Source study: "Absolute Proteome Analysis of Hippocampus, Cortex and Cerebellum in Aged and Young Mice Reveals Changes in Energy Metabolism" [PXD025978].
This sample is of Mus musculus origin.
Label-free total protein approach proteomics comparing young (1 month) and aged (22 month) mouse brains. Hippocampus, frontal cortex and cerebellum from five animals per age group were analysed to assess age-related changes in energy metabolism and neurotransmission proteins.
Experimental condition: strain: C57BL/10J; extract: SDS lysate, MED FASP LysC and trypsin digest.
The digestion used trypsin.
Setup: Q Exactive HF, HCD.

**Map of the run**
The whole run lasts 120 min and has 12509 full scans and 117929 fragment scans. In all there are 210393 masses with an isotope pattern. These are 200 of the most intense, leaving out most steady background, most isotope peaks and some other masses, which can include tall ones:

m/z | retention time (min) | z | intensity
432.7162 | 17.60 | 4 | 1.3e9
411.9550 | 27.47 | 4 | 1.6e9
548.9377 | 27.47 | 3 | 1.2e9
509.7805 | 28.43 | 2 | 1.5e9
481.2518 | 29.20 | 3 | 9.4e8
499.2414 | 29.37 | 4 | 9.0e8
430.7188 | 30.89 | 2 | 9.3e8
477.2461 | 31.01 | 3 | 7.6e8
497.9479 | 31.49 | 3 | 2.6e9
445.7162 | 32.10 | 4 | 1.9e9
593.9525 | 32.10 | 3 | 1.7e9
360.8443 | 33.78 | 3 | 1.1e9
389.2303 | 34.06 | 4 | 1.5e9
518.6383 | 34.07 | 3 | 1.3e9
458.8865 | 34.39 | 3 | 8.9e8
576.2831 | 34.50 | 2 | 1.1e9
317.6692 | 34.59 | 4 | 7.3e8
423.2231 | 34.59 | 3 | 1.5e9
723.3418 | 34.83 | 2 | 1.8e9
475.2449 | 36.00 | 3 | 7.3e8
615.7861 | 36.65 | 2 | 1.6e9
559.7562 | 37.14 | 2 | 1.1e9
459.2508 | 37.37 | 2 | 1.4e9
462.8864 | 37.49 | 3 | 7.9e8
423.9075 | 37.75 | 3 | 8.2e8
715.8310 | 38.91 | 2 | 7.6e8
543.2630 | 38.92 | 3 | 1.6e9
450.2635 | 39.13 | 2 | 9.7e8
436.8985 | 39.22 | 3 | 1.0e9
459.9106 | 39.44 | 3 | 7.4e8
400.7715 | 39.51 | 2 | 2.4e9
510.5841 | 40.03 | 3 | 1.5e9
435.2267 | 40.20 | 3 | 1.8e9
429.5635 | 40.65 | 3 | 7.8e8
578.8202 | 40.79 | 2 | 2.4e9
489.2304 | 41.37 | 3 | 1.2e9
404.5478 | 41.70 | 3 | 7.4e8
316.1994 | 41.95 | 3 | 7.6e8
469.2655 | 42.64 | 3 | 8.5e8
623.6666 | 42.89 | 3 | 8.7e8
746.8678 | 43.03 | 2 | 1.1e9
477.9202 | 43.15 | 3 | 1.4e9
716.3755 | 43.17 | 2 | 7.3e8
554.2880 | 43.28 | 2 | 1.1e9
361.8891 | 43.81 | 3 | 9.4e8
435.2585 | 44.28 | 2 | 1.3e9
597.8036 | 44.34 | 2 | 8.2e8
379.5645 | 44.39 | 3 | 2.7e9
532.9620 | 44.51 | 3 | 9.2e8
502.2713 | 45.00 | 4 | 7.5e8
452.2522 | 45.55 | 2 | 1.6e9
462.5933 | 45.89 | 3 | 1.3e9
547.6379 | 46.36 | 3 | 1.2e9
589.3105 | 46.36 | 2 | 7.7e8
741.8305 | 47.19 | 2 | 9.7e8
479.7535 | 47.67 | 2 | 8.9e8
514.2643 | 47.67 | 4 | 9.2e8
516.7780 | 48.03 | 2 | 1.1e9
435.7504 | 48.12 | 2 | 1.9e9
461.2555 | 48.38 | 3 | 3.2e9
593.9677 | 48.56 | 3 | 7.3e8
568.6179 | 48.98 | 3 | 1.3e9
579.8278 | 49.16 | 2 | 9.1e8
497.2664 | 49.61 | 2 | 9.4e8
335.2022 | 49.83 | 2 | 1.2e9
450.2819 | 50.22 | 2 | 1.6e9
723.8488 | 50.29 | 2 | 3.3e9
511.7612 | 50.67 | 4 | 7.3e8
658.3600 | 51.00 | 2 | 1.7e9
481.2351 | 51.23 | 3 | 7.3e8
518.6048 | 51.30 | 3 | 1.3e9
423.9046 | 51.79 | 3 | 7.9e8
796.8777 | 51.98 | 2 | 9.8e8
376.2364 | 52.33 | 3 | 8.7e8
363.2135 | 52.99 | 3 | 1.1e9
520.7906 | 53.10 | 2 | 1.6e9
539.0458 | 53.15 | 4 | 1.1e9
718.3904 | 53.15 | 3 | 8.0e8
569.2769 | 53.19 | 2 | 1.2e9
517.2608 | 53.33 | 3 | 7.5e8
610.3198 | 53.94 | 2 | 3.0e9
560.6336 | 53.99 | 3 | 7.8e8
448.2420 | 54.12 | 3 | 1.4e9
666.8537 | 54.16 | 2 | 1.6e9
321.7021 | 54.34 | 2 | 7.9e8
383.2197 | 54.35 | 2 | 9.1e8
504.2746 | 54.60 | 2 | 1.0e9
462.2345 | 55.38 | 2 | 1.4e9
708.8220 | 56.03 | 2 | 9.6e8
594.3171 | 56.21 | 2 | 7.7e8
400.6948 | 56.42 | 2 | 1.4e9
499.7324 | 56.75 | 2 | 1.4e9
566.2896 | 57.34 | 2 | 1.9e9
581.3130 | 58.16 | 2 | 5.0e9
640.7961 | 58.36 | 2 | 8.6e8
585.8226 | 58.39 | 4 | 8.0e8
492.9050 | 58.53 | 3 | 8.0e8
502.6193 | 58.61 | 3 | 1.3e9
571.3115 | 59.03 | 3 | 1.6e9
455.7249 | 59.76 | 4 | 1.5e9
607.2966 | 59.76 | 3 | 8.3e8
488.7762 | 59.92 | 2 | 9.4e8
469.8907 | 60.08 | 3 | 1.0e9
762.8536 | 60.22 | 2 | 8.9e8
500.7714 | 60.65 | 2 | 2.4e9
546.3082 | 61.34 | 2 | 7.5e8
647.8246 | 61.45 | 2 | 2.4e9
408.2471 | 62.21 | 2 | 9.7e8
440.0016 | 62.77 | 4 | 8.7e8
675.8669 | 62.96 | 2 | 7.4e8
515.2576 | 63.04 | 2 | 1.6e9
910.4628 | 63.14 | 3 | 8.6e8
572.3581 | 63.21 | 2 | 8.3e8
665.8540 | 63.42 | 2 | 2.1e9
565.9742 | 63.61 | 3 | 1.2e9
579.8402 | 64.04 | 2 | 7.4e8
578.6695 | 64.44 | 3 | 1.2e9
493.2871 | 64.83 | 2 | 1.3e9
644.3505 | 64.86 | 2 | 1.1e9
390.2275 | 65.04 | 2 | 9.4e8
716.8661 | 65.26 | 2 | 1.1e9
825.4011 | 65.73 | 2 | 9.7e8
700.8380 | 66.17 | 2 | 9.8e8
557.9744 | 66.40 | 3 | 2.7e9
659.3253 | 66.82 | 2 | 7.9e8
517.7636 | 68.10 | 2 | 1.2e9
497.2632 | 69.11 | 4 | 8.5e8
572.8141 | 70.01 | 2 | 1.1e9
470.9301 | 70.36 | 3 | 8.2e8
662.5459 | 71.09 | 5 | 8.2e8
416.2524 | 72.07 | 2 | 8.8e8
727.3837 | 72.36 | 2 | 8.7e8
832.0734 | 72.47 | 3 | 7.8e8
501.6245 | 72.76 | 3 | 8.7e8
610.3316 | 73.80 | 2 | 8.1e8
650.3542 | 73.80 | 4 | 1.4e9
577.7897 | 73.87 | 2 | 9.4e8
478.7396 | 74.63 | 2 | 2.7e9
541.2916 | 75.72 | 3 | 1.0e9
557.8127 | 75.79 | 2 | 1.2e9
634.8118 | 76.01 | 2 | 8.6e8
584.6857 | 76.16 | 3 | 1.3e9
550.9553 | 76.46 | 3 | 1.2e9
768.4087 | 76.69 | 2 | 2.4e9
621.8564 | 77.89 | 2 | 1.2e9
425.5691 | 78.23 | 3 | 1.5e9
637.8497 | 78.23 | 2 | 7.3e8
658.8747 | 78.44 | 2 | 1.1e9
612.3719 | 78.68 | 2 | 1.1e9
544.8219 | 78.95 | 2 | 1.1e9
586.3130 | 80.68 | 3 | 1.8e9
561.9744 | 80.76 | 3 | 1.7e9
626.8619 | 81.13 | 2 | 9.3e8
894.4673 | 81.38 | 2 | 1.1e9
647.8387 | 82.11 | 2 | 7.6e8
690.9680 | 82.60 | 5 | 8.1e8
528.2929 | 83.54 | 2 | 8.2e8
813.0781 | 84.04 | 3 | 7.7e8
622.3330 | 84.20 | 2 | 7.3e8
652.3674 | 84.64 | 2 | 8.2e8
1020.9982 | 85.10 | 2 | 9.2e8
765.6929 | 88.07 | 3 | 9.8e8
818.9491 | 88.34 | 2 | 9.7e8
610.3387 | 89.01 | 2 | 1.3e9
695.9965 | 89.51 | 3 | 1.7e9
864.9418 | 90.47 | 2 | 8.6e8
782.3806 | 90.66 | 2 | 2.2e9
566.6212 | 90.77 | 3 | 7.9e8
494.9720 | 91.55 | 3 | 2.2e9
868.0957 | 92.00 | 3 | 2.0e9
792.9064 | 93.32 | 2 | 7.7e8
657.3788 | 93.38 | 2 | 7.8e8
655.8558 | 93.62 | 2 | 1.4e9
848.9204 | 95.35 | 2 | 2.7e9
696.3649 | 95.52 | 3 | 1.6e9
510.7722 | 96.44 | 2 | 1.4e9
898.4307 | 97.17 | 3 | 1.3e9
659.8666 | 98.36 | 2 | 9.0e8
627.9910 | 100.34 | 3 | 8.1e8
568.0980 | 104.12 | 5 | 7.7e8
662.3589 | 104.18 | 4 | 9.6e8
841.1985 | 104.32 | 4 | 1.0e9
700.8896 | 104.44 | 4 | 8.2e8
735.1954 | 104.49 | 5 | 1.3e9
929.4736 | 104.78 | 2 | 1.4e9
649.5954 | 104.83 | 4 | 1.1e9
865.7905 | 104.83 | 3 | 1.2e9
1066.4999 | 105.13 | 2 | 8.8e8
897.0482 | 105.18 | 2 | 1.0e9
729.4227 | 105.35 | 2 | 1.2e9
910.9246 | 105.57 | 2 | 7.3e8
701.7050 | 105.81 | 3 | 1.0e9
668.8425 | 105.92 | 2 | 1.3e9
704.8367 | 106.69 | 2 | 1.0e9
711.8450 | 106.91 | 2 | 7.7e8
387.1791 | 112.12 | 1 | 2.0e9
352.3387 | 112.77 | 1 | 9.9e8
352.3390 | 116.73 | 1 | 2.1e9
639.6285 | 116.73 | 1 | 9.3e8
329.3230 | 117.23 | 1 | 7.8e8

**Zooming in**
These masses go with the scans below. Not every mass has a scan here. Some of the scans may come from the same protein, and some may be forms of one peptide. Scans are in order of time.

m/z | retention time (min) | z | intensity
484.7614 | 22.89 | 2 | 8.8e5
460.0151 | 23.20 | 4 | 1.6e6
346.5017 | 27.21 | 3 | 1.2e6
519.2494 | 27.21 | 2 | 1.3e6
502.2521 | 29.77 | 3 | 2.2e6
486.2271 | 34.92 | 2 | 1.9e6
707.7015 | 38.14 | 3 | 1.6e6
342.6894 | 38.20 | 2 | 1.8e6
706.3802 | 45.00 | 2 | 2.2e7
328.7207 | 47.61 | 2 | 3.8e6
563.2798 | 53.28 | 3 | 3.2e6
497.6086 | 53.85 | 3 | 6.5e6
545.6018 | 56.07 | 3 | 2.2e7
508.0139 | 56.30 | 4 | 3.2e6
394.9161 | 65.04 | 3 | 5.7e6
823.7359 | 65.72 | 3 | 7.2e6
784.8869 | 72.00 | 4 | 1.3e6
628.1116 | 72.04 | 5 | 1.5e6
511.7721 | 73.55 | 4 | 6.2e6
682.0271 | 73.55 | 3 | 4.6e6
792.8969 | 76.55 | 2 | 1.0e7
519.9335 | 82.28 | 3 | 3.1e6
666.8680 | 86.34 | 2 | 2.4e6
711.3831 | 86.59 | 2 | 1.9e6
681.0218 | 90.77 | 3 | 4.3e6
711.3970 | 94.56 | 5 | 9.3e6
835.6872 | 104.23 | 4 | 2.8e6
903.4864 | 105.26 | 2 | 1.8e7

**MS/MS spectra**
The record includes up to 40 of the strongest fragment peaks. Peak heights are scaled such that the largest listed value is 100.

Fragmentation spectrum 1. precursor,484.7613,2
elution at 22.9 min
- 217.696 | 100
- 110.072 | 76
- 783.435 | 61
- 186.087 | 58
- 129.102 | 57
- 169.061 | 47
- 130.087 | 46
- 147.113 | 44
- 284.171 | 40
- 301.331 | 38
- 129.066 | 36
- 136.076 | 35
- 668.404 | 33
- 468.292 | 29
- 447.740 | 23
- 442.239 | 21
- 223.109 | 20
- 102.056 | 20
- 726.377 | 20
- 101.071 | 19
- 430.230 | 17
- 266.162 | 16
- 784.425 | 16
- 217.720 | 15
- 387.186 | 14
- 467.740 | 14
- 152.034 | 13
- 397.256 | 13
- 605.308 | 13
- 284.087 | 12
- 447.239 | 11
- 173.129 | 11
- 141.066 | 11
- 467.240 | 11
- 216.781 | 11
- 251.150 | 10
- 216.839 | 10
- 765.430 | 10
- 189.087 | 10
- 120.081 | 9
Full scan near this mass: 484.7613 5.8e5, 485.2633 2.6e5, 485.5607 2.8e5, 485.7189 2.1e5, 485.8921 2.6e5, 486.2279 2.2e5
Top candidate: unidentified

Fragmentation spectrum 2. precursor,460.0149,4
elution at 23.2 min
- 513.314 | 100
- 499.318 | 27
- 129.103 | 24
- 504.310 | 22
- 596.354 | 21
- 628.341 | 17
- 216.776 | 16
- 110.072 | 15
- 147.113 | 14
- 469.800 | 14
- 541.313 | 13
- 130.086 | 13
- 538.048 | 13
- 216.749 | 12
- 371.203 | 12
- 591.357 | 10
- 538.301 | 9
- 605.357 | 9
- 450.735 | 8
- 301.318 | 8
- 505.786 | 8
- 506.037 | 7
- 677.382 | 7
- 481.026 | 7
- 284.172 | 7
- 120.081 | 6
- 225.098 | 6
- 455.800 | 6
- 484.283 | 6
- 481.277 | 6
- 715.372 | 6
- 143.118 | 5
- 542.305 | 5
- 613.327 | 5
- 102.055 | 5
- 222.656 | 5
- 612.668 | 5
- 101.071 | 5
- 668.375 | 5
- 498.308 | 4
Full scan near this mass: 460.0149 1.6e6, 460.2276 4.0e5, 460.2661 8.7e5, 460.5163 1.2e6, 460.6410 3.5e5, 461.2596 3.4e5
Top candidate: LLRRQVTASPSSGLSHK (almost certain)
Peak annotations: 101.071 imm. Q | 110.072 imm. H | 129.103 y1-H2O | 130.086 y1-NH3 | 147.113 y1 | 225.098 internal SH | 284.172 y2 | 371.203 y3 | 469.800 b8(2+) | 484.283 y4 | 504.310 b9-H2O(2+) | 513.314 b9(2+) | 541.313 y5 | 596.354 b11-H2O(2+) | 605.357 b11(2+) | 628.341 y6 | 668.375 b13-H2O(2+) | 677.382 b13(2+) | 715.372 y7

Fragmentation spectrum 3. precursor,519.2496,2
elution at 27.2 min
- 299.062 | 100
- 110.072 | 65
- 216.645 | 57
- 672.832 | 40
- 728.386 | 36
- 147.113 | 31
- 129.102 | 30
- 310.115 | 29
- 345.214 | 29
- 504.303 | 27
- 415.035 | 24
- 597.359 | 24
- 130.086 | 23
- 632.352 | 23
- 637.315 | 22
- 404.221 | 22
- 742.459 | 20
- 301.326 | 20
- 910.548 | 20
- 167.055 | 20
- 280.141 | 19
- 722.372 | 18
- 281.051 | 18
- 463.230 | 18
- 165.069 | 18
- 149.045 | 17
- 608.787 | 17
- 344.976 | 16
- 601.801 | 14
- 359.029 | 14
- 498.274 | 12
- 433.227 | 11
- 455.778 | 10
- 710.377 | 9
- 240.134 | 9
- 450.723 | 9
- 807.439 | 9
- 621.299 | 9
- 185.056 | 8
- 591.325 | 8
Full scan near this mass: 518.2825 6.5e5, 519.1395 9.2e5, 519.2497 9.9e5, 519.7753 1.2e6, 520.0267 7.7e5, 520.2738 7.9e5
Top candidate: DDPLHDPTK (almost certain)
Peak annotations: 110.072 imm. H | 129.102 y1-H2O | 130.086 y1-NH3 | 147.113 y1 | 345.214 y3 | 404.221 y7(2+) | 463.230 internal DPLH | 710.377 y6 | 807.439 y7

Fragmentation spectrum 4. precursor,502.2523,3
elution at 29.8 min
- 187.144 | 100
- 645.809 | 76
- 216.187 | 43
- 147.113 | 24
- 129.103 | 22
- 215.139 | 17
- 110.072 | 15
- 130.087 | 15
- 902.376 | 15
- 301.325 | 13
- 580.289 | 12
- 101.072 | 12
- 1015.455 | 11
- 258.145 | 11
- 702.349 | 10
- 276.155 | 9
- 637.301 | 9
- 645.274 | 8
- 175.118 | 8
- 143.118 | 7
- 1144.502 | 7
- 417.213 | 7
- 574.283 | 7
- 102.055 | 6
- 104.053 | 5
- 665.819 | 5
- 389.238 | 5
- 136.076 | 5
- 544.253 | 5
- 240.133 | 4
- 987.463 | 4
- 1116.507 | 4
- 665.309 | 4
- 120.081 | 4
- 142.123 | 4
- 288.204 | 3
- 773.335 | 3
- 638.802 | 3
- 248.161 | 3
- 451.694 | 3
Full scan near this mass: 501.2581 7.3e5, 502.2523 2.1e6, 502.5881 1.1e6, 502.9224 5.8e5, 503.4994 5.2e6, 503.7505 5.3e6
Top candidate: TLMNRQDQELEK (almost certain)
Peak annotations: 101.072 imm. Q | 102.055 imm. E | 104.053 imm. M | 129.103 y1-H2O | 130.087 y1-NH3 | 147.113 y1 | 187.144 a2 | 215.139 b2 | 258.145 y2-H2O | 276.155 y2 | 389.238 y3 | 580.289 y9(2+) | 637.301 y10-NH3(2+) | 645.809 y10(2+) | 702.349 y11(2+) | 987.463 b8 | 1116.507 b9

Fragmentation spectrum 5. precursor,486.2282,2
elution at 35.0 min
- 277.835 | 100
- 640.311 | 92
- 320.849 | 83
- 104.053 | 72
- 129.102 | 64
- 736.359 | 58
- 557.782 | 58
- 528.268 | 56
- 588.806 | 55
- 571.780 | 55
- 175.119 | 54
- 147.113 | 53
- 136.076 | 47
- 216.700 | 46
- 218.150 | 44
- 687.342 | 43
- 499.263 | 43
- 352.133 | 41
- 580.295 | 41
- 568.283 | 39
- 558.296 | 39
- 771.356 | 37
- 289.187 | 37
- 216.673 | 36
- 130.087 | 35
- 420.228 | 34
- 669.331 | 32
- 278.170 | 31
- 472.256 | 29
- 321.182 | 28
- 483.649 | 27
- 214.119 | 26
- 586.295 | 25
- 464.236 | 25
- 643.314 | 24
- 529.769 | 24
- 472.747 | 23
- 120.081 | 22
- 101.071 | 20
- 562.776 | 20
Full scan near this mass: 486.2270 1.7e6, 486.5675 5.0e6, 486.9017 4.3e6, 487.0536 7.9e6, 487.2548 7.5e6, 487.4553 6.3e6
Top candidate: VNDDFYAK (highly likely)
Peak annotations: 120.081 imm. F | 129.102 y1-H2O | 130.087 y1-NH3 | 136.076 imm. Y | 147.113 y1 | 214.119 b2 | 218.150 y2 | 643.314 y5

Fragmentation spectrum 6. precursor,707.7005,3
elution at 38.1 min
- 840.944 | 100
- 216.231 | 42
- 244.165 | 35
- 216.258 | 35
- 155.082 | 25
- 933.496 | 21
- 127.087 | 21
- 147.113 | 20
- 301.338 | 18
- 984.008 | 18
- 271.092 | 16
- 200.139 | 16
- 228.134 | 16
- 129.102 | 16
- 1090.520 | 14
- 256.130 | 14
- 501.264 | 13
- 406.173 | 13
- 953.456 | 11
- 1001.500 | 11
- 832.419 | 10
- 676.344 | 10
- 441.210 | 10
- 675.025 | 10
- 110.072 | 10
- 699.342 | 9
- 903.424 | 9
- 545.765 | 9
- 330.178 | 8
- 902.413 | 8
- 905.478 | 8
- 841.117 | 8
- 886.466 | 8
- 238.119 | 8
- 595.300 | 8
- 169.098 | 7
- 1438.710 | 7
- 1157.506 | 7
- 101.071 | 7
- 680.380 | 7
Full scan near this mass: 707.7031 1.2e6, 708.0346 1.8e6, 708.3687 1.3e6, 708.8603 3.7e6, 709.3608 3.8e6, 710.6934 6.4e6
Top candidate: GPTGQPQARVQPQTQMTAPK (highly likely)
Peak annotations: 101.071 imm. Q | 127.087 a2 | 129.102 y1-H2O | 147.113 y1 | 155.082 b2 | 169.098 internal AP | 228.134 a3 | 238.119 b3-H2O | 244.165 y2 | 256.130 b3 | 441.210 b5 | 501.264 y9(2+) | 680.380 internal PQARVQ | 840.944 y15(2+) | 933.496 y17(2+) | 984.008 y18(2+) | 1001.500 y9

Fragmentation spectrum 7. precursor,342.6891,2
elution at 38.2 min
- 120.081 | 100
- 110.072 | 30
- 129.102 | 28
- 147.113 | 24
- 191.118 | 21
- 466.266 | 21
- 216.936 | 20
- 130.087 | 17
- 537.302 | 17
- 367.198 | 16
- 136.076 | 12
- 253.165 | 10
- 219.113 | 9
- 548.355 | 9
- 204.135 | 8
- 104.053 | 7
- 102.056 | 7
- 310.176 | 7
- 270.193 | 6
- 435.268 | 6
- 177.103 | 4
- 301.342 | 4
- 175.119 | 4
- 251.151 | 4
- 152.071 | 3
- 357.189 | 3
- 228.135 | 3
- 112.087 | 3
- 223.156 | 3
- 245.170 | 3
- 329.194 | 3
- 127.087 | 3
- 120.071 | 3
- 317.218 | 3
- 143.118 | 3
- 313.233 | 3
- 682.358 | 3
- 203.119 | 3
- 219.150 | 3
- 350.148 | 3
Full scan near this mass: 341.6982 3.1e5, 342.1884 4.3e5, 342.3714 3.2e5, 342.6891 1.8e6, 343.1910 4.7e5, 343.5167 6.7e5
Top candidate: unidentified

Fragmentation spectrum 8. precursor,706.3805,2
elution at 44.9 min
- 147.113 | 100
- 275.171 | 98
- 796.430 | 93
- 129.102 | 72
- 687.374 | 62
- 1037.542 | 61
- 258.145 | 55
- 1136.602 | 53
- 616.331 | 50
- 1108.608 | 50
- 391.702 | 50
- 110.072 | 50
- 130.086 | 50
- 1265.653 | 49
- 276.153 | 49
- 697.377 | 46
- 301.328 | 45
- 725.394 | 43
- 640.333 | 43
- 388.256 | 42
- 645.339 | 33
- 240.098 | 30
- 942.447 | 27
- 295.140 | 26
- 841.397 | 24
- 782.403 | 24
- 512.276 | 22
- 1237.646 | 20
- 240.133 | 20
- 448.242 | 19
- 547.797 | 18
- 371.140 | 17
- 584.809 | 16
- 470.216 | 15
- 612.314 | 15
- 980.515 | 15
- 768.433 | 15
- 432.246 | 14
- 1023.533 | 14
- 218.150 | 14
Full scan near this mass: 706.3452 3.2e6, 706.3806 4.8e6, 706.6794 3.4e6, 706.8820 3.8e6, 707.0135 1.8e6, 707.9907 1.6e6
Top candidate: no confident match

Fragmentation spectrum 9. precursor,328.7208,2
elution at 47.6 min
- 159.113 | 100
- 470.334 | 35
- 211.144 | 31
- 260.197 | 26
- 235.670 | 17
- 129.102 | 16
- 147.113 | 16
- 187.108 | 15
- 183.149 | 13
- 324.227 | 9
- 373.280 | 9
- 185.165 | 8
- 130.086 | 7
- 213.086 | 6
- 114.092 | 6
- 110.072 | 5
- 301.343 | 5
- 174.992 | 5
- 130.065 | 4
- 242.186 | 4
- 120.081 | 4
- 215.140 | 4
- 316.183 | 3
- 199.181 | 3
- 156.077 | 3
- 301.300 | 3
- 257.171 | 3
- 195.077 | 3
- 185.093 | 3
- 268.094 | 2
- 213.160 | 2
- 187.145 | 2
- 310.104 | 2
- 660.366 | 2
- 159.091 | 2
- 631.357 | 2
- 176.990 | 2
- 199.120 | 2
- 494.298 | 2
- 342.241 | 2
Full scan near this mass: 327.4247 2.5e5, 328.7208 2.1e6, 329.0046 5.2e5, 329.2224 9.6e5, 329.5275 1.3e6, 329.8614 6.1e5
Top candidate: LIGAAVI (about even); else LLGAAVI (less likely); else LLGAAVL (less likely)
Leucine and isoleucine cannot be told apart here.
Peak annotations for the first candidate: 114.092 y1-H2O | 199.181 a2 | 213.160 y2-H2O

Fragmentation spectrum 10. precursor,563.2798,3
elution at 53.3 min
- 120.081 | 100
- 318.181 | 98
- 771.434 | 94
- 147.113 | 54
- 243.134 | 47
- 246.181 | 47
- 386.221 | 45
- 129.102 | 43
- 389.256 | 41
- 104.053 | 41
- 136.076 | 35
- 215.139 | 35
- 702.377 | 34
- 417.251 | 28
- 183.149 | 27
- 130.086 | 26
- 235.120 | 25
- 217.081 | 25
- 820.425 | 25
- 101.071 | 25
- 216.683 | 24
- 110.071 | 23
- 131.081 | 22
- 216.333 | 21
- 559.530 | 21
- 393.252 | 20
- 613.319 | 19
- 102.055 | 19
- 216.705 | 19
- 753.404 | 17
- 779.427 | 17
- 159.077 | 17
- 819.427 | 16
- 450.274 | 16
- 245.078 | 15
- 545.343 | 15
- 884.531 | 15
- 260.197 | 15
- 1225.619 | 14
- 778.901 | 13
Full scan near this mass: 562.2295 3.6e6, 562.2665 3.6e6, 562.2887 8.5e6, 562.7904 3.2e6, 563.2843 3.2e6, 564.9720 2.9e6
Top candidate: MPPHPLAYNSTANFK (about even)
Peak annotations: 104.053 imm. M | 110.071 imm. H | 120.081 imm. F | 129.102 y1-H2O | 130.086 y1-NH3 | 136.076 imm. Y | 147.113 y1 | 613.319 y11(2+) | 778.901 y14(2+) | 1225.619 y11

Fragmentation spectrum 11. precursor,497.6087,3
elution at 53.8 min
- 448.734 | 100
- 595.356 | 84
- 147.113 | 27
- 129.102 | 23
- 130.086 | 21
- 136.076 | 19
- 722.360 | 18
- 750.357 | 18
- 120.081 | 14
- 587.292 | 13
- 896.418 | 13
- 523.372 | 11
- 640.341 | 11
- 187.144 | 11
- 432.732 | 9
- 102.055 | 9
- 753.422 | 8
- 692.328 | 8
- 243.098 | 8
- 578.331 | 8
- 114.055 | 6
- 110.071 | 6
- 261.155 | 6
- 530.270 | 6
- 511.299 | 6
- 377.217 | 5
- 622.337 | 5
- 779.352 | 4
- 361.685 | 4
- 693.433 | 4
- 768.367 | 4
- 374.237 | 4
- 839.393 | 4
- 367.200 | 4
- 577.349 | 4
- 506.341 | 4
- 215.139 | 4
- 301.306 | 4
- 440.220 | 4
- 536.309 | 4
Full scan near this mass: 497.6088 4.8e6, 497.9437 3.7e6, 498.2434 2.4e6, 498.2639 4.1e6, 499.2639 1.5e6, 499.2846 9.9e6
Top candidate: RPLLDPRFEGYK (highly likely)
Peak annotations: 102.055 imm. E | 120.081 imm. F | 129.102 y1-H2O | 130.086 y1-NH3 | 136.076 imm. Y | 147.113 y1 | 367.200 y3 | 440.220 y7-NH3(2+) | 448.734 y7(2+) | 530.270 internal PRFE | 536.309 internal PLLDP | 577.349 b5-H2O | 578.331 b5-NH3 | 587.292 internal PRFEG | 595.356 b5 | 750.357 internal PRFEGY

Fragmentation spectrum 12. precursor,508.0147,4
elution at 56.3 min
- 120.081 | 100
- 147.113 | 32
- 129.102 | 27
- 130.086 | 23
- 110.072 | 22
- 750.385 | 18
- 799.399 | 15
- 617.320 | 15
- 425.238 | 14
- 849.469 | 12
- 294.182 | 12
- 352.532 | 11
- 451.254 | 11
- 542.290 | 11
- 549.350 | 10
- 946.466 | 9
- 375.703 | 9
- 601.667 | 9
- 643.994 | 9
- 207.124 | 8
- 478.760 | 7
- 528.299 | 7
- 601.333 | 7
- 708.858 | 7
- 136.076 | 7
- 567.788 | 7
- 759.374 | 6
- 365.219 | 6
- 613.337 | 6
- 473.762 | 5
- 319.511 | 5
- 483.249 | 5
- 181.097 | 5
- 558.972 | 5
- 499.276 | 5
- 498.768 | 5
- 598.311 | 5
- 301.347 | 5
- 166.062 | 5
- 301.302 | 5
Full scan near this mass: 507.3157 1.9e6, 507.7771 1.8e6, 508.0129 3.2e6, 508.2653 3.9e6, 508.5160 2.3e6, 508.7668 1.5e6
Top candidate: VHRQTLNPHFGETFAFK (almost certain)
Peak annotations: 110.072 imm. H | 120.081 imm. F | 129.102 y1-H2O | 130.086 y1-NH3 | 147.113 y1 | 294.182 y2 | 365.219 y3 | 425.238 b7(2+) | 473.762 b8(2+) | 483.249 y16(4+) | 542.290 b9(2+) | 598.311 y15(3+) | 613.337 y5 | 643.994 y16(3+) | 708.858 b12(2+) | 750.385 b13-H2O(2+) | 759.374 b13(2+) | 799.399 y7 | 849.469 b7 | 946.466 y8

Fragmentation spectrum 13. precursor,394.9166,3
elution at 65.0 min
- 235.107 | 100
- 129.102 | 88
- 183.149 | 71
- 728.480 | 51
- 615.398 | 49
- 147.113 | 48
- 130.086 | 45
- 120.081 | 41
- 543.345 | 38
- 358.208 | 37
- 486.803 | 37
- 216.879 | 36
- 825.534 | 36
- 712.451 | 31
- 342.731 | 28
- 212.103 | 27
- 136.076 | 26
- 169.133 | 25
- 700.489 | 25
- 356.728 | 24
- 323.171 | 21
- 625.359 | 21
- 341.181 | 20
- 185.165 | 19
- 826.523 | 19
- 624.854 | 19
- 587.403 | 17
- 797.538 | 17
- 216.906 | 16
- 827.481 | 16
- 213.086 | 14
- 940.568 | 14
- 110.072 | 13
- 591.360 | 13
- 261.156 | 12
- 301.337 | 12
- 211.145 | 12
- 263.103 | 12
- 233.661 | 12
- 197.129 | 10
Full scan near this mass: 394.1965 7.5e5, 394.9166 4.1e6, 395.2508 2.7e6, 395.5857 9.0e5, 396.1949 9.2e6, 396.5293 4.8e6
Top candidate: PIVRVFLPNK (almost certain)
Peak annotations: 120.081 imm. F | 129.102 y1-H2O | 130.086 y1-NH3 | 147.113 y1 | 183.149 a2 | 211.145 b2 | 233.661 b4(2+) | 261.156 y2 | 341.181 y3-NH3 | 356.728 b6(2+) | 358.208 y3 | 486.803 y8(2+) | 543.345 y9(2+) | 712.451 b6 | 797.538 a7 | 825.534 b7

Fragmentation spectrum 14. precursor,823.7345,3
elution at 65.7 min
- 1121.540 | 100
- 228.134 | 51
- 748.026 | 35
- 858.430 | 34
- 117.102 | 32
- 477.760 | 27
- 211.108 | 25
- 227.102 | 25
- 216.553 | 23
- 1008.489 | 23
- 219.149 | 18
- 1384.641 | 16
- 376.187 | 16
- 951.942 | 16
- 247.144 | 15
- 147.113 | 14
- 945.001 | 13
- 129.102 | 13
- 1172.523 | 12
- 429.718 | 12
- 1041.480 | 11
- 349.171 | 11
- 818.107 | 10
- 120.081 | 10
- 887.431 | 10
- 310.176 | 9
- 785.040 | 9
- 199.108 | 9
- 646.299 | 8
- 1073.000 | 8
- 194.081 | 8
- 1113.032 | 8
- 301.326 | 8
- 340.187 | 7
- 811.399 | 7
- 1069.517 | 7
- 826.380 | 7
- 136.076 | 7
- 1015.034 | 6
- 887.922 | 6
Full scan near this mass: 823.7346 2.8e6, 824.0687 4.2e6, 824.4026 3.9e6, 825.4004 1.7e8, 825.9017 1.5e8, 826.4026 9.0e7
Top candidate: VQPEIEELDRSPSMPGQQVSDK (highly likely)
Peak annotations: 129.102 y1-H2O | 147.113 y1 | 199.108 internal PE-CO | 211.108 b2-NH3 | 227.102 internal PE | 228.134 b2 | 340.187 internal PEI | 349.171 y3 | 429.718 y8(2+) | 748.026 y20(3+) | 858.430 y8 | 887.431 y16(2+) | 951.942 y17(2+) | 1008.489 y18(2+) | 1073.000 y19(2+) | 1113.032 y20-NH3(2+) | 1121.540 y20(2+)

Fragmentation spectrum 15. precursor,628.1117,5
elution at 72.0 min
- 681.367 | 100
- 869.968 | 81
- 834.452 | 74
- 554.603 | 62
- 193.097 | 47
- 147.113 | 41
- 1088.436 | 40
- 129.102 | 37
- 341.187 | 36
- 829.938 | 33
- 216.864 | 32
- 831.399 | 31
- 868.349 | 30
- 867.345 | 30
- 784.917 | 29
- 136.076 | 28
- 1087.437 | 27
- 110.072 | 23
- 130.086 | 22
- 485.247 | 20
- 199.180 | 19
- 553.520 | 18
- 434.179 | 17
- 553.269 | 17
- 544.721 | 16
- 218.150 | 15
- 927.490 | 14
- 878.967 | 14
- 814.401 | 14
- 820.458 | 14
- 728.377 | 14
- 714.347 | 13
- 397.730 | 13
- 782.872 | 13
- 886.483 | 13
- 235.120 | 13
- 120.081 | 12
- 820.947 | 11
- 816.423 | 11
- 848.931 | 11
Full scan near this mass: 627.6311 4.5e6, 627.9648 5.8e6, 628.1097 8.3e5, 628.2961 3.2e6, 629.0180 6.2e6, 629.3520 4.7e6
Top candidate: ELQREALSPEEVQSVQEHLGYHSDSLR (about even)
Peak annotations: 110.072 imm. H | 136.076 imm. Y | 714.347 y6 | 814.401 y14(2+) | 927.490 b8

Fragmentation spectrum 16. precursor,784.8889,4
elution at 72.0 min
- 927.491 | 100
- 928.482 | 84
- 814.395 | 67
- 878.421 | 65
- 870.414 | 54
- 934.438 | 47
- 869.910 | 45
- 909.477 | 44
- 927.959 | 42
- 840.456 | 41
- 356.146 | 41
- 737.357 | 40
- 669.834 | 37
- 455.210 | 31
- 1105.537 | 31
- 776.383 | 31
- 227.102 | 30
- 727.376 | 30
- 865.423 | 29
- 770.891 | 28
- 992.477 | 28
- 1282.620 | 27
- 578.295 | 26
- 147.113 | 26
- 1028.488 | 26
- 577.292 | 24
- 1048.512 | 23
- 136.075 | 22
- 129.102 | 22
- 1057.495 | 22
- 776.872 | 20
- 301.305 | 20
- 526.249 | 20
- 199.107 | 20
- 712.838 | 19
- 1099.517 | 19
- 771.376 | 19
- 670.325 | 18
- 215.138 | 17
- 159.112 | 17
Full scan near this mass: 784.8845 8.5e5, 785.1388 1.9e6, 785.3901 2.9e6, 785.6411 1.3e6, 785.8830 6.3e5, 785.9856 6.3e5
Top candidate: ELQREALSPEEVQSVQEHLGYHSDSLR (highly likely)
Peak annotations: 136.075 imm. Y | 199.107 internal PE-CO | 215.138 a2 | 227.102 internal PE | 356.146 internal PEE | 455.210 internal PEEV | 577.292 y5 | 712.838 y12-NH3(2+) | 727.376 b6 | 737.357 y19(3+) | 770.891 y13(2+) | 814.395 y14(2+) | 840.456 b7 | 869.910 y15-NH3(2+) | 870.414 y15-NH3(2+) 13C | 878.421 y15(2+) | 909.477 b8-H2O | 927.491 b8 | 927.959 y16(2+) | 934.438 y8 | 992.477 y17(2+) | 1105.537 y19(2+) | 1282.620 b11

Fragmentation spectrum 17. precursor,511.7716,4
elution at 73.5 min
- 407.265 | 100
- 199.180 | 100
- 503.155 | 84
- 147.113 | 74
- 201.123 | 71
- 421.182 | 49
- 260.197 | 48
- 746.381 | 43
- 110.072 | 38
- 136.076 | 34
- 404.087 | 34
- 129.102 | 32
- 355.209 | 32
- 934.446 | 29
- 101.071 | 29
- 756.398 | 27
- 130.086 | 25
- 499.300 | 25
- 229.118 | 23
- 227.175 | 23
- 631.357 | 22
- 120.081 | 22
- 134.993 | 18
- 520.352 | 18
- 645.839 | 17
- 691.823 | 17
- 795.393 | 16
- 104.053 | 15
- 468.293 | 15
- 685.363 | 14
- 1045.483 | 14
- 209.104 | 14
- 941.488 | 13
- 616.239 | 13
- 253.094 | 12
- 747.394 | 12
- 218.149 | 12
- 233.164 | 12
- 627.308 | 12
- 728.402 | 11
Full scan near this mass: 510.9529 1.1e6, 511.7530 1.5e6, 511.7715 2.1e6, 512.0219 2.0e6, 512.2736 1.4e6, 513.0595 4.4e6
Top candidate: LIDIARQTAQGMDYLHAK (almost certain)
Peak annotations: 101.071 imm. Q | 104.053 imm. M | 110.072 imm. H | 129.102 y1-H2O | 130.086 y1-NH3 | 136.076 imm. Y | 147.113 y1 | 199.180 a2 | 201.123 y2-NH3 | 209.104 internal HA | 218.149 y2 | 227.175 b2 | 229.118 internal ID | 355.209 y3 | 468.293 y4 | 631.357 y5 | 746.381 y6 | 795.393 y14(2+) | 934.446 y8 | 1045.483 y9-NH3

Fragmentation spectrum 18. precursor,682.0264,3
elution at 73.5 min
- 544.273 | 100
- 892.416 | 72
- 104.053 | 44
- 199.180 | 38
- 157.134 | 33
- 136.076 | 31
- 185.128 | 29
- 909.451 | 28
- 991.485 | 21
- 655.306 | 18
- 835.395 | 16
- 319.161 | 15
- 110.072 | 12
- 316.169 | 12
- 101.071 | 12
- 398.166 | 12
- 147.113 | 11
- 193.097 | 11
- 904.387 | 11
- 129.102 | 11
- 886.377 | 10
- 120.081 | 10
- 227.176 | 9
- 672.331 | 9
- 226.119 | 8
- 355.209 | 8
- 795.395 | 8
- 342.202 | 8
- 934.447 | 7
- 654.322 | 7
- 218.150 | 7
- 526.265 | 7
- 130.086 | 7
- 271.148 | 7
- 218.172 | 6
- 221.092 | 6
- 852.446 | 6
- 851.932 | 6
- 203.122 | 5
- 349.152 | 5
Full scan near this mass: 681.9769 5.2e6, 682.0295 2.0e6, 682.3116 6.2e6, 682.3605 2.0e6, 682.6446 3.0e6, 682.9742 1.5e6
The same neutral mass as scan 17, at another charge and at about the same time. The peaks in common include scan 17's b2, y1, y2, y3, y8 and y14(2+).
Top candidate: LIDIARQTAQGMDYLHAK (highly likely)
Peak annotations: 101.071 imm. Q | 104.053 imm. M | 110.072 imm. H | 129.102 y1-H2O | 130.086 y1-NH3 | 136.076 imm. Y | 147.113 y1 | 199.180 a2 | 218.150 y2 | 227.176 b2 | 342.202 b3 | 355.209 y3 | 795.395 y14(2+) | 851.932 y15(2+) | 909.451 y16(2+) | 934.447 y8
Probable second peptide in the scan: ALMMESGTTMVGYQPQGDK [z=3] - 185.128 b2 | 316.169 b3 | 319.161 y3 | 544.273 y5 | 672.331 y6 | 835.395 y7 | 892.416 y8 | 991.485 y9

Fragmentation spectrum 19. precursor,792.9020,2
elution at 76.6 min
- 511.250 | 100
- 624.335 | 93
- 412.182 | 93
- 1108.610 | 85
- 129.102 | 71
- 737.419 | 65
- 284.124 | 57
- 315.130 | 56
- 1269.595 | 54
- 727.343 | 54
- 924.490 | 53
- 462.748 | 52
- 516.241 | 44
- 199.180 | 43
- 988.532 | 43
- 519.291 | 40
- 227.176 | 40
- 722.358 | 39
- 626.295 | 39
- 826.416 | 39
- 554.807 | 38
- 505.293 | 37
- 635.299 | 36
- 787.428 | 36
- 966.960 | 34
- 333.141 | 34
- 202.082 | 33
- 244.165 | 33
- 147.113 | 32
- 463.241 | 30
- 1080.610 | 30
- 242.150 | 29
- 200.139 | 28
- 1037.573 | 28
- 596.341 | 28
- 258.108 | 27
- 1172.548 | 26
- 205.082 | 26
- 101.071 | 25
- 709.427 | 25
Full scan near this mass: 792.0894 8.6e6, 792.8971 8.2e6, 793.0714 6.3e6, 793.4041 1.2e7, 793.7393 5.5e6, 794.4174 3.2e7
Top candidate: PGEQVLLSNSNLQDA (highly likely)
Peak annotations: 101.071 imm. Q | 205.082 y2 | 284.124 b3 | 315.130 y3-H2O | 333.141 y3 | 412.182 b4 | 511.250 b5 | 596.341 a6 | 624.335 b6 | 709.427 a7 | 737.419 b7

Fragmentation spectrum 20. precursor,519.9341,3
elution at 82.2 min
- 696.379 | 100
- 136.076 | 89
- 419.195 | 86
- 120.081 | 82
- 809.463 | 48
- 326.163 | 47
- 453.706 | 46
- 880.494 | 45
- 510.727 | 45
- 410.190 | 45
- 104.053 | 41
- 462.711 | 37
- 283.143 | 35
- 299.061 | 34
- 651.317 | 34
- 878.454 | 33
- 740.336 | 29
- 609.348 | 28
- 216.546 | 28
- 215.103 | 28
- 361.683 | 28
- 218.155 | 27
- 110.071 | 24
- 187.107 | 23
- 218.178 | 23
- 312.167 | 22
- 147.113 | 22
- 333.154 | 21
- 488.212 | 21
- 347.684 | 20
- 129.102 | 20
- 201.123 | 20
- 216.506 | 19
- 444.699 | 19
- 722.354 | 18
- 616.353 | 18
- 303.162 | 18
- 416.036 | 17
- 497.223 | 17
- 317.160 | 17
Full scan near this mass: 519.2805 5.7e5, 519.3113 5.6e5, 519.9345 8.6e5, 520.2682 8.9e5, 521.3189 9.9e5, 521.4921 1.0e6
Top candidate: YFQQIFDCPRLK (highly likely)
Peak annotations: 120.081 imm. F | 129.102 y1-H2O | 136.076 imm. Y | 147.113 y1 | 283.143 a2 | 616.353 y5 | 878.454 y7

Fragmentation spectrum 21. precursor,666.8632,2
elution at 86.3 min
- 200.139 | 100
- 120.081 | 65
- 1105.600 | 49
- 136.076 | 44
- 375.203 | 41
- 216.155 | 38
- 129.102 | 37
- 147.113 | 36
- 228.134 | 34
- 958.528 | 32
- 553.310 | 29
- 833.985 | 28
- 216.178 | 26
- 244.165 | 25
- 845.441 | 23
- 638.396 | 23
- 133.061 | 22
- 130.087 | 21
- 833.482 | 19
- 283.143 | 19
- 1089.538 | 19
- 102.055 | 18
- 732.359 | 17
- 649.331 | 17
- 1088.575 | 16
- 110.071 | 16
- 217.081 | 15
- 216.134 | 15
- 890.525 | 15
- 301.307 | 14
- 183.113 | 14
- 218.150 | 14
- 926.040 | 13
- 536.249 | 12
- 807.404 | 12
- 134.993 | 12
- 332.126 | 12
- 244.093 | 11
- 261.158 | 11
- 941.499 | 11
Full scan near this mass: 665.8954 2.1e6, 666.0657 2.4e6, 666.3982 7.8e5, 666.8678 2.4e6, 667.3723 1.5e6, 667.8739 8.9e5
Top candidate: NLFLIRVNTEN (more likely than not)
Peak annotations: 102.055 imm. E | 120.081 imm. F | 133.061 y1 | 200.139 a2 | 228.134 b2 | 244.093 y2-H2O | 261.158 internal LF | 375.203 b3 | 553.310 y9(2+) | 732.359 y6 | 845.441 y7 | 941.499 y8-NH3 | 958.528 y8 | 1088.575 y9-NH3 | 1105.600 y9

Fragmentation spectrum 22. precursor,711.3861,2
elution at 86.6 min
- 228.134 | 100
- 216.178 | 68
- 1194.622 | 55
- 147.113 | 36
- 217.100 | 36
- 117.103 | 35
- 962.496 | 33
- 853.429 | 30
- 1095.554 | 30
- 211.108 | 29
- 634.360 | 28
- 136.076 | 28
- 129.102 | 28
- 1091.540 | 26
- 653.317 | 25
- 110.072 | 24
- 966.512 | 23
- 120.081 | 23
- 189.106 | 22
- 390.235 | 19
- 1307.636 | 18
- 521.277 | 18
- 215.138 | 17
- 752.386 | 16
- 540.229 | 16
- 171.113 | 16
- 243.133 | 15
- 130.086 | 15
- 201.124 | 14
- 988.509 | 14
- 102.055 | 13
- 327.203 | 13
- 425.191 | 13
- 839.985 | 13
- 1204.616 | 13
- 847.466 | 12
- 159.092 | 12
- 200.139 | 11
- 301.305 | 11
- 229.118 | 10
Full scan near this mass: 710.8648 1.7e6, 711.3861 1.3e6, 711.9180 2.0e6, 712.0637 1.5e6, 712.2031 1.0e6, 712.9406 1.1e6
Top candidate: VQVELTVLDYDK (highly likely)
Peak annotations: 102.055 imm. E | 129.102 y1-H2O | 130.086 y1-NH3 | 136.076 imm. Y | 147.113 y1 | 200.139 a2 | 201.124 internal TV | 211.108 b2-NH3 | 215.138 internal LT | 228.134 b2 | 229.118 internal VE | 243.133 internal EL | 327.203 b3 | 540.229 y4 | 653.317 y5 | 752.386 y6 | 853.429 y7 | 966.512 y8 | 1095.554 y9 | 1194.622 y10
Probable second peptide in the scan: ICLEDNVLMSGVK [z=2] - 217.100 b2 | 390.235 y4 | 521.277 y5 | 634.360 y6 | 847.466 y8 | 962.496 y9 | 1091.540 y10 | 1204.616 y11 | 1307.636 y12

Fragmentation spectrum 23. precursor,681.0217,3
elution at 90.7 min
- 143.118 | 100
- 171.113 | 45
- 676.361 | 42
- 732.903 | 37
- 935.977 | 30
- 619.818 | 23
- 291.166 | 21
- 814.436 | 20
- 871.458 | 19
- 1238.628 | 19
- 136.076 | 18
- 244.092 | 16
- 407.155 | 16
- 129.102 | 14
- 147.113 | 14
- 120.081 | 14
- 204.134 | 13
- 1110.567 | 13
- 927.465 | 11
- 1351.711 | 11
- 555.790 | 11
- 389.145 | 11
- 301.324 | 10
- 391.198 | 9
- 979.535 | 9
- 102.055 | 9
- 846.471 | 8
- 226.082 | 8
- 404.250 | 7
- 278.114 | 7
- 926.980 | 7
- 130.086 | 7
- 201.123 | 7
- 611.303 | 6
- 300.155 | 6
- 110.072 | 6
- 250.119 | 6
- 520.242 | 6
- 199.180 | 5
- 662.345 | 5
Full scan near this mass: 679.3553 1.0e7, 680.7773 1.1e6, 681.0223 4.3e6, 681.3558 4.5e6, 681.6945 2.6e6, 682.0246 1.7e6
Top candidate: AVENYLIQMARYGQLSGK (almost certain)
Peak annotations: 102.055 imm. E | 129.102 y1-H2O | 130.086 y1-NH3 | 136.076 imm. Y | 143.118 a2 | 147.113 y1 | 171.113 b2 | 201.123 internal LS | 204.134 y2 | 226.082 internal EN-H2O | 244.092 internal EN | 250.119 internal NY-CO | 278.114 internal NY | 291.166 y3 | 300.155 b3 | 389.145 internal ENY-H2O | 391.198 internal NYL | 404.250 y4 | 407.155 internal ENY | 520.242 internal ENYL | 555.790 y10(2+) | 611.303 y11-NH3(2+) | 619.818 y11(2+) | 676.361 y12(2+) | 732.903 y13(2+) | 814.436 y14(2+) | 871.458 y15(2+) | 926.980 y16-H2O(2+) | 927.465 y16-NH3(2+) | 935.977 y16(2+) | 979.535 y9 | 1110.567 y10 | 1238.628 y11 | 1351.711 y12

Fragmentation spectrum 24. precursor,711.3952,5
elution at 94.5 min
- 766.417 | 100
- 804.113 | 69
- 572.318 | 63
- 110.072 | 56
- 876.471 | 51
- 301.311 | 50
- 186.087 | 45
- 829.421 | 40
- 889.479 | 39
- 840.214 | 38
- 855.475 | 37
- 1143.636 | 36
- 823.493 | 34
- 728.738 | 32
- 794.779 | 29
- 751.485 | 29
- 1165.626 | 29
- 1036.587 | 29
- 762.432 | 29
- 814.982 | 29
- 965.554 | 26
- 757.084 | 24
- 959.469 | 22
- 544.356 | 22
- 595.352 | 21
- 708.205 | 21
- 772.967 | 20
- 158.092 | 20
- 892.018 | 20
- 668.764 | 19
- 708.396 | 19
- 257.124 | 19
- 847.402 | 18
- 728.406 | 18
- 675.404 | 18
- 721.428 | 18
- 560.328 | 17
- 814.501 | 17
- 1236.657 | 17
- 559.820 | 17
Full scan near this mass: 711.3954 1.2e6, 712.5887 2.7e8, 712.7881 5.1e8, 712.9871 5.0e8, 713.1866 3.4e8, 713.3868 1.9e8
Top candidate: none found

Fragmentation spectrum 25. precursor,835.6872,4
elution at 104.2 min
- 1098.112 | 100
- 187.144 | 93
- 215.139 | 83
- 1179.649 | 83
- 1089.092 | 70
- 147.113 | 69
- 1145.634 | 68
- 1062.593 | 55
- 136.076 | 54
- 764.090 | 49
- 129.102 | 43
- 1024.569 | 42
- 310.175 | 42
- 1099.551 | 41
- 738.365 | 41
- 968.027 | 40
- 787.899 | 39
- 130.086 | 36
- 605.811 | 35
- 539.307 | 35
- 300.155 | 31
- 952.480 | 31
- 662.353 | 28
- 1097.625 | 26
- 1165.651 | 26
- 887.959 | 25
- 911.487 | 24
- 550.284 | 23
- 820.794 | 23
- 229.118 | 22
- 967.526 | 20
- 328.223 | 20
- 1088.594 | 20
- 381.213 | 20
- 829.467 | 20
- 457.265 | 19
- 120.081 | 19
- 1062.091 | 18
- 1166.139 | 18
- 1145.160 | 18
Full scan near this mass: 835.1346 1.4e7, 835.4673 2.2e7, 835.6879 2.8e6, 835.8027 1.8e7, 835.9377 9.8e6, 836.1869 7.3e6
Top candidate: LDALQQREQQLLESLVFQTPTDASRNNPK (highly likely)
Peak annotations: 120.081 imm. F | 129.102 y1-H2O | 130.086 y1-NH3 | 147.113 y1 | 229.118 b2 | 300.155 b3 | 605.811 b10(2+) | 662.353 b11(2+) | 738.365 y13(2+) | 787.899 y14(2+) | 887.959 y16(2+) | 952.480 y17(2+) | 1099.551 y10

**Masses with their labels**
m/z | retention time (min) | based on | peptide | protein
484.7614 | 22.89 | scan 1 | no label | -
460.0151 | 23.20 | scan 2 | LLRRQVTASPSSGLSHK | Abl1
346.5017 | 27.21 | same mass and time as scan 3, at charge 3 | DDPLHDPTK | Shisa9
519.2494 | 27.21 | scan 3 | DDPLHDPTK | Shisa9
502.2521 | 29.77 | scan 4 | TLMNRQDQELEK | Abcc9
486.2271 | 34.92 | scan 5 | VNDDFYAK | Shisa9
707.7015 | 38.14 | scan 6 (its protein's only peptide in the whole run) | GPTGQPQARVQPQTQMTAPK | Ciz1 (rests on one peptide)
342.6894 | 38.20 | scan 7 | no label | -
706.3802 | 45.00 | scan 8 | no label | -
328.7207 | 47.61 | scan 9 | LIGAAVI (only a guess) | a variant or close relative of Abcc9, if the peptide is right
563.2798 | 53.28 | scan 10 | MPPHPLAYNSTANFK (uncertain) | Shisa9, if the peptide is right
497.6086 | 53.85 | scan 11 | RPLLDPRFEGYK | Nudcd1
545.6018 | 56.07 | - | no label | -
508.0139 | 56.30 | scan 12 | VHRQTLNPHFGETFAFK | Syt5
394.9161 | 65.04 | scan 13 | PIVRVFLPNK | Braf
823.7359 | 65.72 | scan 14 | VQPEIEELDRSPSMPGQQVSDK | Syt5
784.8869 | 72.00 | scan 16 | ELQREALSPEEVQSVQEHLGYHSDSLR | Ciapin1
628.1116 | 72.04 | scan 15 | ELQREALSPEEVQSVQEHLGYHSDSLR (uncertain) | Ciapin1, if the peptide is right
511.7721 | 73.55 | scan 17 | LIDIARQTAQGMDYLHAK | Braf (or a close relative)
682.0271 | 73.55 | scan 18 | LIDIARQTAQGMDYLHAK | Braf (or a close relative)
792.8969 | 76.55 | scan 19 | PGEQVLLSNSNLQDA | Ciapin1
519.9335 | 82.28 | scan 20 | YFQQIFDCPRLK | Smarcd3
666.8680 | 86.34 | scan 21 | NLFLIRVNTEN (uncertain) | Nudcd1, if the peptide is right
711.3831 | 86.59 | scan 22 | VQVELTVLDYDK | Syt5
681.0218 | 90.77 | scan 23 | AVENYLIQMARYGQLSGK | Pdcd5
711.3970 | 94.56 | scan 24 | no label | -
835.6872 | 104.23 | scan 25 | LDALQQREQQLLESLVFQTPTDASRNNPK | Braf
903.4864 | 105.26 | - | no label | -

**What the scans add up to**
- Scans 3 and 5: 2 peptides of Protein shisa-9 (Shisa9, Q9CZN4). These scans cover residues 139-147 and 302-309 of its 424 residues. Scan 10 may belong here too.
- Scans 12, 14 and 22: 3 peptides of Synaptotagmin-5 (Syt5, Q9R0N5). These scans cover residues 85-106, 164-180 and 322-333 of its 386 residues.
- Scans 13, 17, 18 and 25: 3 peptides of Serine/threonine-protein kinase B-raf (Braf, P28028). These scans cover residues 106-134, 139-148 and 538-555 of its 751 residues. 1 of the peptides could also come from a close relative.
- Scans 16 and 19: 2 peptides of Anamorsin (Ciapin1, Q8WTY4). These scans cover residues 129-155 and 295-309 of its 309 residues. Scan 15 may belong here too.